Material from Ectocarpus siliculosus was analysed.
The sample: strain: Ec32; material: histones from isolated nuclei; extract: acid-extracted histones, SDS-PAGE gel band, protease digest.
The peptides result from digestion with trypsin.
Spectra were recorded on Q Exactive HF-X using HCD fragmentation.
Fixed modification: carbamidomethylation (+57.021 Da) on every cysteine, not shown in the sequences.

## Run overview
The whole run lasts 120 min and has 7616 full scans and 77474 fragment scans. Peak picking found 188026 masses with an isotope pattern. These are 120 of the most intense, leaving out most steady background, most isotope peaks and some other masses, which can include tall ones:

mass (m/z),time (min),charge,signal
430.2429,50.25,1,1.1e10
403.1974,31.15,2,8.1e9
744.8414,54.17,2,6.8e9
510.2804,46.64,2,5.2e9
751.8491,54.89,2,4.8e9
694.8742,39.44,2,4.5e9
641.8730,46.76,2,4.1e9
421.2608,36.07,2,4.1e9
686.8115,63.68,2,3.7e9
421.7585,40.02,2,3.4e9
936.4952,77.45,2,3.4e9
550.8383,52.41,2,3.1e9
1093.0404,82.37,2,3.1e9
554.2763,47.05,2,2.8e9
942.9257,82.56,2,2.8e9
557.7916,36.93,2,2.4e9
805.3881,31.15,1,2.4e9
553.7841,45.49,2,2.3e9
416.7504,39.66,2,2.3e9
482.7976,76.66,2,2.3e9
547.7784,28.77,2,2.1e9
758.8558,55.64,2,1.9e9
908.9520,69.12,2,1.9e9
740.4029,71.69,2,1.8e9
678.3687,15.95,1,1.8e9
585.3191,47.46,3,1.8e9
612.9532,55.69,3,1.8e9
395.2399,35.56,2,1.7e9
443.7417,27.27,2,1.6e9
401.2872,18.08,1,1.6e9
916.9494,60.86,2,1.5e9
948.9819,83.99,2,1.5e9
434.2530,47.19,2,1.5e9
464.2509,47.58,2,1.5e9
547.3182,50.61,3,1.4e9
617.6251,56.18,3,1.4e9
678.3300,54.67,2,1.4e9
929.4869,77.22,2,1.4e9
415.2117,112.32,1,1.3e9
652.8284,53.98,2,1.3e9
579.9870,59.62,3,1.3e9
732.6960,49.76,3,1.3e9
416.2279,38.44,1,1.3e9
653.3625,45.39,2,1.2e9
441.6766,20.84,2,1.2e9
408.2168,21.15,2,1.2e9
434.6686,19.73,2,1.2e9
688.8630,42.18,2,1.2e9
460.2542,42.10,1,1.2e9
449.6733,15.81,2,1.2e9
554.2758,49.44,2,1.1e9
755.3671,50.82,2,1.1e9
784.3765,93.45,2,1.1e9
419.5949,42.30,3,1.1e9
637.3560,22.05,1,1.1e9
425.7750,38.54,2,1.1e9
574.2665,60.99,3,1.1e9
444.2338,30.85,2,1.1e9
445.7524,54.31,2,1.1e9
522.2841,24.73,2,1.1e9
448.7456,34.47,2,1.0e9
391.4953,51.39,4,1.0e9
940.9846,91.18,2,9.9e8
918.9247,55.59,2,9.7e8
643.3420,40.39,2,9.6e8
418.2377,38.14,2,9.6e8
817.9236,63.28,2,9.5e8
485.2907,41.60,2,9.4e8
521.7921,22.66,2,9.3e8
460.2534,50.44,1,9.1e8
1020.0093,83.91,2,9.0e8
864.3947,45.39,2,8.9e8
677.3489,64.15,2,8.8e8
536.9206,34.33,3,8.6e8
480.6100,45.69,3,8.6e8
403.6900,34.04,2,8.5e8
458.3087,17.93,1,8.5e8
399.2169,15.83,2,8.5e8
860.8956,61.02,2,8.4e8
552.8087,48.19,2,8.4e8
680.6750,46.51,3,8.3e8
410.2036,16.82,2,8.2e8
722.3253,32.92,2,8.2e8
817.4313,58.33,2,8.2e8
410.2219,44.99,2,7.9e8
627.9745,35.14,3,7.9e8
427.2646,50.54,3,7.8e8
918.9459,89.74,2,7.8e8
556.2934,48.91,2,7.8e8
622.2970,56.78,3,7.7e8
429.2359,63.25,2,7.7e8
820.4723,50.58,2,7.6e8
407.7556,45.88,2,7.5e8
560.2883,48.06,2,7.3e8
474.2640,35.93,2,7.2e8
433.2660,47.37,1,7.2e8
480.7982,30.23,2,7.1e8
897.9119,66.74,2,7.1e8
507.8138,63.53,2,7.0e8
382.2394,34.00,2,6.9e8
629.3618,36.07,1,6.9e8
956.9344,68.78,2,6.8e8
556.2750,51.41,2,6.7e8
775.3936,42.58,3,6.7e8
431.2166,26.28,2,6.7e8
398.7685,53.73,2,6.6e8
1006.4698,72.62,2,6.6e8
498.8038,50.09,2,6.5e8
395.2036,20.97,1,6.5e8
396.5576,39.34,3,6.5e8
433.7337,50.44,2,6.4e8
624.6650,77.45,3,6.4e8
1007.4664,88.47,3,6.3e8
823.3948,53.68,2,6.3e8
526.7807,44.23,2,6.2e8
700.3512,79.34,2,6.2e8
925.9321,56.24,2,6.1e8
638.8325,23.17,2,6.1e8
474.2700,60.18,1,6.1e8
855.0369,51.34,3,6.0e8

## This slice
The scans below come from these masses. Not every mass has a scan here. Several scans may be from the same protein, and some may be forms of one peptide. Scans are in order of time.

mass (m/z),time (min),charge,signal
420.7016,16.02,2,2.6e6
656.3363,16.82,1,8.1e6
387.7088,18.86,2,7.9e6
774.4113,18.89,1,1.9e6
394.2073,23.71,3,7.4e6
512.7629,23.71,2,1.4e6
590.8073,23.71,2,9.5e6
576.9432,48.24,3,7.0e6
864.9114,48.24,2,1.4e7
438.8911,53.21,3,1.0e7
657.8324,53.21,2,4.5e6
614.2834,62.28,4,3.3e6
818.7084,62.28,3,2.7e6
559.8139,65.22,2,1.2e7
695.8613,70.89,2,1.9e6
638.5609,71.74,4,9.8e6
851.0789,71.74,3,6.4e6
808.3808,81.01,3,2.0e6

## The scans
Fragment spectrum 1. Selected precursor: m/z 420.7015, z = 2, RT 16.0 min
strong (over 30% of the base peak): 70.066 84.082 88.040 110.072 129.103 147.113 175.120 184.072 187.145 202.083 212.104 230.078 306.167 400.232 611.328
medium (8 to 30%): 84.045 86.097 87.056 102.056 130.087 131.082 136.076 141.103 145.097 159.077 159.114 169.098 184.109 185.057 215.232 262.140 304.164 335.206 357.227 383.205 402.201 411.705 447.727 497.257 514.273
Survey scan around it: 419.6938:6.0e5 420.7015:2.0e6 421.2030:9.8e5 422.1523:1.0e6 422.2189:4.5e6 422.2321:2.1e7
Fragment ions: 70.066 [imm(P)], 84.045 [imm(Q-NH3)], 87.056 [a1], 88.040 [imm(D)], 175.120 [y1], 202.083 [a2], 230.078 [b2], 306.167 [y5(2+)], 383.205 [y3-NH3], 400.232 [y3], 514.273 [y4], 611.328 [y5]
Possible identities: {"NDPNPQR": "95%"}
Source protein: Uncharacterized protein (Esi_0176_0024, D8LGR0)

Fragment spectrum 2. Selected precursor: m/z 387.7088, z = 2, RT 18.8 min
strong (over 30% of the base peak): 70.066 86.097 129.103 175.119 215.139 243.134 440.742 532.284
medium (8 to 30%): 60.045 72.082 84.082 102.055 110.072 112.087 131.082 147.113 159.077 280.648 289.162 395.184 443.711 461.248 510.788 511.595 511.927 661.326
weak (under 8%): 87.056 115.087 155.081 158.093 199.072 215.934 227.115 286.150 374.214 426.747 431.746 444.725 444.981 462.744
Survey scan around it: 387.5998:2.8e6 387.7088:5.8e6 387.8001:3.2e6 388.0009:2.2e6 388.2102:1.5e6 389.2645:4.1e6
Fragment ions: 60.045 [imm(S)], 86.097 [imm(L/I)], 102.055 [imm(E)], 112.087 [imm(R-NH3)], 131.082 [internal-AS-CO], 158.093 [y1-NH3], 159.077 [internal-AS], 175.119 [y1], 215.139 [a2], 243.134 [b2], 286.150 [y2-NH3], 374.214 [y3], 461.248 [y4], 532.284 [y5], 661.326 [y6]
Possible identities: {"LEASAQR": "90%"}
Source protein: Uncharacterized protein (Esi_0176_0024, D8LGR0)

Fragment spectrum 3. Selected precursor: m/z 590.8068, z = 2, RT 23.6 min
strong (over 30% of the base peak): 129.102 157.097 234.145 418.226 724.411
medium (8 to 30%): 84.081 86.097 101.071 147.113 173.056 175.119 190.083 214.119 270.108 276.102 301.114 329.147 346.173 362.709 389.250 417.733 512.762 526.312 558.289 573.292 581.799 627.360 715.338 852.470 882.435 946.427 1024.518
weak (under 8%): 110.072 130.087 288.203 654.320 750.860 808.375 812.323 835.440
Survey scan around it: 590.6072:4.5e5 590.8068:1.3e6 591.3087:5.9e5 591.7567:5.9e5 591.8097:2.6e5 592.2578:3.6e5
Fragment ions: 86.097 [imm(L/I)], 101.071 [imm(Q)], 110.072 [imm(H)], 129.102 [a2], 157.097 [b2], 173.056 [internal-GD], 175.119 [y1], 214.119 [b3], 288.203 [y2], 301.114 [internal-GDQ], 329.147 [b4], 362.709 [y6(2+)], 389.250 [y3], 417.733 [y7-H2O(2+)], 418.226 [y7-NH3(2+)], 512.762 [y9(2+)], 526.312 [y4], 581.799 [prec-H2O(2+)], 627.360 [y5], 724.411 [y6], 835.440 [y7-NH3], 852.470 [y7], 1024.518 [y9]
Possible identities: {"GVGDQPTHTIR": "99%"}
Source protein: Uncharacterized protein (Esi_0176_0024, D8LGR0)

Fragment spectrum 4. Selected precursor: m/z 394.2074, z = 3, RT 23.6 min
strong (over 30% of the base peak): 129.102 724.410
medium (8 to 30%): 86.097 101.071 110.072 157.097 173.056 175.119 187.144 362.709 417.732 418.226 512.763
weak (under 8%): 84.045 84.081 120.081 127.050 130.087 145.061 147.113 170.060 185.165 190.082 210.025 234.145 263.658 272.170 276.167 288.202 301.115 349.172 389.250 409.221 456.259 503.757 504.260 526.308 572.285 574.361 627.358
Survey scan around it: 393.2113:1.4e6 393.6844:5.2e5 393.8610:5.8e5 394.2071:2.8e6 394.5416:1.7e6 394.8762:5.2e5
Same neutral mass as scan 3, in a different charge state and at about the same time. The peaks in common include that scan's y1, y2, y3, y4, y5, y6, y6(2+) and y9(2+).
Fragment ions: 84.045 [imm(Q-NH3)], 86.097 [imm(L/I)], 101.071 [imm(Q)], 110.072 [imm(H)], 129.102 [a2], 145.061 [internal-GD-CO], 157.097 [b2], 173.056 [internal-GD], 175.119 [y1], 263.658 [y4(2+)], 288.202 [y2], 301.115 [internal-GDQ], 362.709 [y6(2+)], 389.250 [y3], 417.732 [y7-H2O(2+)], 418.226 [y7-NH3(2+)], 512.763 [y9(2+)], 526.308 [y4], 627.358 [y5], 724.410 [y6]
Possible identities: {"GVGDQPTHTIR": "99%"}
Source protein: Uncharacterized protein (Esi_0176_0024, D8LGR0)

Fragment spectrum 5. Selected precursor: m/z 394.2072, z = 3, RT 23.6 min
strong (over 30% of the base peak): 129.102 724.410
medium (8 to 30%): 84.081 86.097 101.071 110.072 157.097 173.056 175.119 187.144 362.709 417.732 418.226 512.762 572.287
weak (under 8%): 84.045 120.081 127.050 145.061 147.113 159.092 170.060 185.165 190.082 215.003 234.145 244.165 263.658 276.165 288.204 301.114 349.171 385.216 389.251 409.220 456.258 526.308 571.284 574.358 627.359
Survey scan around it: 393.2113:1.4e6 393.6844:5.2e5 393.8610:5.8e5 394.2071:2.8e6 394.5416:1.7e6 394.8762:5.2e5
Same precursor as scan 4 and at about the same time. Shared peaks include scan 4's y2, y3, y4, y4(2+), y5, y6, y6(2+) and y9(2+).
Fragment ions: 84.045 [imm(Q-NH3)], 86.097 [imm(L/I)], 101.071 [imm(Q)], 110.072 [imm(H)], 129.102 [a2], 145.061 [internal-GD-CO], 157.097 [b2], 173.056 [internal-GD], 175.119 [y1], 263.658 [y4(2+)], 288.204 [y2], 301.114 [internal-GDQ], 362.709 [y6(2+)], 389.251 [y3], 417.732 [y7-H2O(2+)], 418.226 [y7-NH3(2+)], 512.762 [y9(2+)], 526.308 [y4], 627.359 [y5], 724.410 [y6]
Possible identities: {"GVGDQPTHTIR": "99%"}
Source protein: Uncharacterized protein (Esi_0176_0024, D8LGR0)

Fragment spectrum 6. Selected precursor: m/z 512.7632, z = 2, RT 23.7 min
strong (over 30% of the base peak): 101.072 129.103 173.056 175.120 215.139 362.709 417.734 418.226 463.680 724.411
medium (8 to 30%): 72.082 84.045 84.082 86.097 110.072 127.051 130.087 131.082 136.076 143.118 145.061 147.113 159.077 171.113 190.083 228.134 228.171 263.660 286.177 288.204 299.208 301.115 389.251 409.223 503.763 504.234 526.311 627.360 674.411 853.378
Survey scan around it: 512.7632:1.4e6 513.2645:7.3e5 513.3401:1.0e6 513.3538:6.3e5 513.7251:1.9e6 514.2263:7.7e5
Relative to scan 3, this peptide measures about 156.09 Da lighter. The two peak together, so the shorter may have broken off the longer in the ion source. Shared peaks include scan 3's y1, y2, y3, y4, y5, y6 and y6(2+). Shifted by that mass: that scan's b4 to 173.056 (b2 here).
Fragment ions: 84.045 [imm(Q-NH3)], 86.097 [imm(L/I)], 101.072 [imm(Q)], 110.072 [imm(H)], 145.061 [a2], 173.056 [b2], 175.120 [y1], 215.139 [internal-TI], 263.660 [y4(2+)], 288.204 [y2], 301.115 [b3], 362.709 [y6(2+)], 389.251 [y3], 417.734 [y7-H2O(2+)], 418.226 [y7-NH3(2+)], 503.763 [prec-H2O(2+)], 526.311 [y4], 627.360 [y5], 724.411 [y6]
Possible identities: {"GDQPTHTIR": "99%"}
Source protein: Uncharacterized protein (Esi_0176_0024, D8LGR0)

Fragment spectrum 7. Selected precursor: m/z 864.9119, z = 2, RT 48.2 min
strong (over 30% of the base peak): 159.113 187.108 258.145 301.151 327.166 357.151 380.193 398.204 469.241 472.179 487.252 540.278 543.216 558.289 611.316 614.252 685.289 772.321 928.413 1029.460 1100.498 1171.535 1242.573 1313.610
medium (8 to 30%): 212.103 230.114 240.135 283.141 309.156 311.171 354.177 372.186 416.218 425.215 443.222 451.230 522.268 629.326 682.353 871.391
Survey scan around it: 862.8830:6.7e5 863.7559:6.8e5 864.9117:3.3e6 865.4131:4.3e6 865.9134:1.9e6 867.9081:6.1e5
Fragment ions: 159.113 [a2], 187.108 [b2], 212.103 [internal-ASA-H2O], 230.114 [internal-ASA], 240.135 [b3-H2O], 258.145 [b3], 301.151 [internal-ASAA], 327.166 [b4-H2O], 357.151 [y4], 398.204 [b5-H2O], 416.218 [b5], 469.241 [b6-H2O], 472.179 [y5], 487.252 [b6], 540.278 [b7-H2O], 543.216 [y6], 558.289 [b7], 611.316 [b8-H2O], 614.252 [y7], 629.326 [b8], 682.353 [b9-H2O], 685.289 [y8], 772.321 [y9], 871.391 [y10], 928.413 [y11], 1029.460 [y12], 1100.498 [y13], 1171.535 [y14], 1242.573 [y15], 1313.610 [y16]
Possible identities: {"SVASAAAAATGVSAAADHGGS": "99%"}
Source protein: Uncharacterized protein (Esi_0176_0024, D8LGR0)

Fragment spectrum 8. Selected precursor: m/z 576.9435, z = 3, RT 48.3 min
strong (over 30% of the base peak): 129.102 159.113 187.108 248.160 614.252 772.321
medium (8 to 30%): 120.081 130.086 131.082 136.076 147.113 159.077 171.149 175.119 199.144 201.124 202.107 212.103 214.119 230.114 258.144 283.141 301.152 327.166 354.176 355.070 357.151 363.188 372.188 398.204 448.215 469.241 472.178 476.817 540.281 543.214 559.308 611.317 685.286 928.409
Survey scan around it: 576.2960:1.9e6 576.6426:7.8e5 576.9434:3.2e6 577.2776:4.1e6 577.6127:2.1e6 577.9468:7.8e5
Same neutral mass as scan 7, in a different charge state and at about the same time. Shared peaks include scan 7's b3, y4, y5, y6, y7, y8, y9 and y11.
Fragment ions: 131.082 [internal-AS-CO], 159.077 [internal-AS], 159.113 [a2], 187.108 [b2], 212.103 [internal-ASA-H2O], 214.119 [internal-AAA], 230.114 [internal-ASA], 258.144 [b3], 301.152 [internal-ASAA], 327.166 [b4-H2O], 357.151 [y4], 398.204 [b5-H2O], 469.241 [b6-H2O], 472.178 [y5], 540.281 [b7-H2O], 543.214 [y6], 611.317 [b8-H2O], 614.252 [y7], 685.286 [y8], 772.321 [y9], 928.409 [y11]
Possible identities: {"SVASAAAAATGVSAAADHGGS": "90%"}
Source protein: Uncharacterized protein (Esi_0176_0024, D8LGR0)

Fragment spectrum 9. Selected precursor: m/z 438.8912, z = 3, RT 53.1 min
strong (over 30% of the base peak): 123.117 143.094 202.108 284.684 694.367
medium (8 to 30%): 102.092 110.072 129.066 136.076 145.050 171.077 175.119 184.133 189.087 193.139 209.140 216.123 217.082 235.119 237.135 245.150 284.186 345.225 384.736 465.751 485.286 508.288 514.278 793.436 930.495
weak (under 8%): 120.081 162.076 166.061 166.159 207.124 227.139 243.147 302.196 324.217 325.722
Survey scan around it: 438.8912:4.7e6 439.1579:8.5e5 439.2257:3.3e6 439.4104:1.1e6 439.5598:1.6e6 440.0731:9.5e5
Fragment ions: 110.072 [imm(H)], 136.076 [imm(Y)], 175.119 [y1], 189.087 [a2], 217.082 [b2], 345.225 [y3], 465.751 [y7(2+)], 508.288 [y4], 514.278 [y8(2+)], 694.367 [y5], 793.436 [y6], 930.495 [y7]
Possible identities: {"TDAPHVWYLGR": "99%"}
Source protein: Uncharacterized protein (Esi_0176_0024, D8LGR0)

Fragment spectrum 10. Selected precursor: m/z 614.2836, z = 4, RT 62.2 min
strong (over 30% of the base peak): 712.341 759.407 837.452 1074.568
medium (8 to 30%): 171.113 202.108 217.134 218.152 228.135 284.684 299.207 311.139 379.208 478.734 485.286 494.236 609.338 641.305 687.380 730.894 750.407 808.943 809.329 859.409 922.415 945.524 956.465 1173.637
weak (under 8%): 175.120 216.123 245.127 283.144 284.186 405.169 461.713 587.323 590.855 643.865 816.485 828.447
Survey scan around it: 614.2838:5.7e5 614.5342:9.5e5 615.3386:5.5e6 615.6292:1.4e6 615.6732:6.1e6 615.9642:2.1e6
Fragment ions: 175.120 [y1], 379.208 [y3], 405.169 [b7(2+)], 461.713 [b8(2+)], 478.734 [y8(2+)], 494.236 [y4], 641.305 [y5], 712.341 [y6], 809.329 [b7], 859.409 [y7], 922.415 [b8], 956.465 [y8]
Possible identities: {"GHHEYGQITTETGSPFAFDGFR": "90%"}
Source protein: Uncharacterized protein (Esi_0176_0024, D8LGR0)

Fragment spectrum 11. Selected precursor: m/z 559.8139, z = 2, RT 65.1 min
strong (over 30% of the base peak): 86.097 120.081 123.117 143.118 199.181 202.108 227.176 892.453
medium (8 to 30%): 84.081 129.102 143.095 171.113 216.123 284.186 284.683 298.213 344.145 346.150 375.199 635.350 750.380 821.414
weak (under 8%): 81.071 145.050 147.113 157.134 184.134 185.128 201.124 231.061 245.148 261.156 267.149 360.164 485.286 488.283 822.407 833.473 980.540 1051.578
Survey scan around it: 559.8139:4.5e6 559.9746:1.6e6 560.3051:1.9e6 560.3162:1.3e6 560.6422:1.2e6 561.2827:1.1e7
Fragment ions: 84.081 [imm(K-NH3)], 86.097 [imm(L/I)], 120.081 [imm(F)], 129.102 [y1-H2O], 147.113 [y1], 157.134 [internal-IA-CO], 185.128 [internal-IA], 199.181 [a2], 227.176 [b2], 261.156 [y3], 298.213 [b3], 375.199 [y4], 488.283 [y5], 635.350 [y6], 750.380 [y7], 821.414 [y8], 892.453 [y9]
Possible identities: {"LIAADFLNGGK": "99%"}
Source protein: Uncharacterized protein (Esi_0176_0024, D8LGR0)

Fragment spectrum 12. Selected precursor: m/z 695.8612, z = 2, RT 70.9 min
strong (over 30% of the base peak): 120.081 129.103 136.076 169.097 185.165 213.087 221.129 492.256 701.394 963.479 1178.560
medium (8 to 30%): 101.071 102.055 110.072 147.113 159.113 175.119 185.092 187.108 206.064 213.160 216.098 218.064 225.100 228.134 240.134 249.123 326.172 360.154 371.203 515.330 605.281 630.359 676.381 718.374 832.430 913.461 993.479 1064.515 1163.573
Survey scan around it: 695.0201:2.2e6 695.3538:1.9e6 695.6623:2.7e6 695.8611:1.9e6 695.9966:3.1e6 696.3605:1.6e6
Fragment ions: none
Possible identities: no reliable match

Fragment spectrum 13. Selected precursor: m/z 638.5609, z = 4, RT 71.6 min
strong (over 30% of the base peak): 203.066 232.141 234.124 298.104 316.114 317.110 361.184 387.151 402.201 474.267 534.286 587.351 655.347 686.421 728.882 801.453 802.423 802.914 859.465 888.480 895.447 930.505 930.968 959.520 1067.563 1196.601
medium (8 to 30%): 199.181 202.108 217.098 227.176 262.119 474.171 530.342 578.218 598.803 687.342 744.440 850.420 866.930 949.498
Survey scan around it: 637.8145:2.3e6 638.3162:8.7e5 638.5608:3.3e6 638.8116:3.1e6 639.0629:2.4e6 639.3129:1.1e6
Fragment ions: 203.066 [internal-DS], 234.124 [a2], 262.119 [b2], 317.110 [internal-DSGG], 530.342 [y4], 534.286 [y9(2+)], 578.218 [b6], 598.803 [y10(2+)], 655.347 [y11(2+)], 728.882 [y12(2+)], 744.440 [y6], 802.423 [y13(2+)], 859.465 [y7], 866.930 [y14(2+)], 895.447 [y15(2+)], 930.505 [y8], 930.968 [y16(2+)], 1067.563 [y9], 1196.601 [y10]
Possible identities: {"NFDSGGIAGEFFIEHADVDNIRK": "99%"}
Source protein: Uncharacterized protein (Esi_0176_0024, D8LGR0)

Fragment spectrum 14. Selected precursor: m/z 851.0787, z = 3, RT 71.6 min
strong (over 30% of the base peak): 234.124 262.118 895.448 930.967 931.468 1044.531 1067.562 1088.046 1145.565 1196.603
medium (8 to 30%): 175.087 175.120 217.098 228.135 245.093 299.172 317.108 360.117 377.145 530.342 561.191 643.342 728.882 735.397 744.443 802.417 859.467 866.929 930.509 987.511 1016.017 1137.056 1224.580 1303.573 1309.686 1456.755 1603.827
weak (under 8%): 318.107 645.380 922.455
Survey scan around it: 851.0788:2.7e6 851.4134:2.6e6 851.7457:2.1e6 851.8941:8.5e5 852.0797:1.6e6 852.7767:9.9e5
Same neutral mass as scan 13, in a different charge state and at about the same time. Recurring here: scan 13's y7, y8, y9, y10, y12(2+), y13(2+), y15(2+) and y16(2+).
Fragment ions: 228.135 [internal-NI], 234.124 [a2], 245.093 [b2-NH3], 262.118 [b2], 299.172 [internal-GGIA], 317.108 [internal-DSGG], 360.117 [b3-NH3], 377.145 [b3], 530.342 [y4], 561.191 [b6-NH3], 728.882 [y12(2+)], 744.443 [y6], 802.417 [y13(2+)], 859.467 [y7], 895.448 [y15(2+)], 922.455 [y16-NH3(2+)], 930.509 [y8], 930.967 [y16(2+)], 931.468 [y16(2+)+i], 987.511 [y17(2+)], 1016.017 [y18(2+)], 1044.531 [y19(2+)], 1067.562 [y9], 1088.046 [y20(2+)], 1137.056 [y21-NH3(2+)], 1145.565 [y21(2+)], 1196.603 [y10], 1309.686 [y11], 1456.755 [y12], 1603.827 [y13]
Possible identities: {"NFDSGGIAGEFFIEHADVDNIRK": "99%"}
Source protein: Uncharacterized protein (Esi_0176_0024, D8LGR0)

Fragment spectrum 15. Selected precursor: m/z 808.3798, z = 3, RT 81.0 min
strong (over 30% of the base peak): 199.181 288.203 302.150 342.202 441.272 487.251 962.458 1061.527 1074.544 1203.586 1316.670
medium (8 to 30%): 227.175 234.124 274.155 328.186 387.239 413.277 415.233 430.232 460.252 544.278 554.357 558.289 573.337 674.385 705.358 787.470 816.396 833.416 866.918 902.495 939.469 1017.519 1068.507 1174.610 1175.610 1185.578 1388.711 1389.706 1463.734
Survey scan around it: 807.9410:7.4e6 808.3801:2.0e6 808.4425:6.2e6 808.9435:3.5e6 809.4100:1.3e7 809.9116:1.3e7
Relative to scan 14, this peptide measures about 128.10 Da lighter. Shifted by that mass, divided by the ion's charge: that scan's y9 to 939.469 (y8 here), y10 to 1068.507 (y9 here), y16(2+) to 866.918 (y15(2+) here).
Fragment ions: 234.124 [a2], 288.203 [y2], 866.918 [y15(2+)], 939.469 [y8], 1068.507 [y9]
Possible identities: {"NFDSGGIAGEFFIEHADVDNIR": "60%"}
Source protein: Uncharacterized protein (Esi_0176_0024, D8LGR0), if the peptide is right
Apparently also in the isolation window: IIDVLVEQFAGPADK/2 at m/z 807.94, with 227.175 [b2], 342.202 [b3], 430.232 [y4], 441.272 [b4], 487.251 [y5], 554.357 [b5], 558.289 [y6], 705.358 [y7], 833.416 [y8], 962.458 [y9], 1061.527 [y10], 1174.610 [y11], 1388.711 [y13]

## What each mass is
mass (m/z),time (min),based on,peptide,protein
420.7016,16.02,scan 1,NDPNPQR,Uncharacterized protein (D8LGR0)
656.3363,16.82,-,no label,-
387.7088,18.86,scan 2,LEASAQR,Uncharacterized protein (D8LGR0)
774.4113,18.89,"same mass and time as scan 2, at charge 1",LEASAQR,Uncharacterized protein (D8LGR0)
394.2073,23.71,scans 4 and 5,GVGDQPTHTIR,Uncharacterized protein (D8LGR0)
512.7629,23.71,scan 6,GDQPTHTIR,Uncharacterized protein (D8LGR0)
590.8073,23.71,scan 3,GVGDQPTHTIR,Uncharacterized protein (D8LGR0)
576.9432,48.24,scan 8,SVASAAAAATGVSAAADHGGS,Uncharacterized protein (D8LGR0)
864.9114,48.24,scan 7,SVASAAAAATGVSAAADHGGS,Uncharacterized protein (D8LGR0)
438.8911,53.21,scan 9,TDAPHVWYLGR,Uncharacterized protein (D8LGR0)
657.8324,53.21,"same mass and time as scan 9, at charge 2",TDAPHVWYLGR,Uncharacterized protein (D8LGR0)
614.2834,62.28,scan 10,GHHEYGQITTETGSPFAFDGFR,Uncharacterized protein (D8LGR0)
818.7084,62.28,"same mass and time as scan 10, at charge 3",GHHEYGQITTETGSPFAFDGFR,Uncharacterized protein (D8LGR0)
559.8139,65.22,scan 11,LIAADFLNGGK,Uncharacterized protein (D8LGR0)
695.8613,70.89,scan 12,no label,-
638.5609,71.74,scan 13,NFDSGGIAGEFFIEHADVDNIRK,Uncharacterized protein (D8LGR0)
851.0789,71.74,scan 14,NFDSGGIAGEFFIEHADVDNIRK,Uncharacterized protein (D8LGR0)
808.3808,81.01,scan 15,NFDSGGIAGEFFIEHADVDNIR (uncertain),"Uncharacterized protein (D8LGR0), if the peptide is right"

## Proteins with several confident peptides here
- Scans 1, 2, 3, 4, 5, 6, 7, 8, 9, 10, 11, 13 and 14: 9 peptides of Uncharacterized protein (Esi_0176_0024, D8LGR0). These scans cover residues 15-36, 61-78, 96-136, 171-181 and 202-222 of its 222 residues. Scan 15 may belong here too.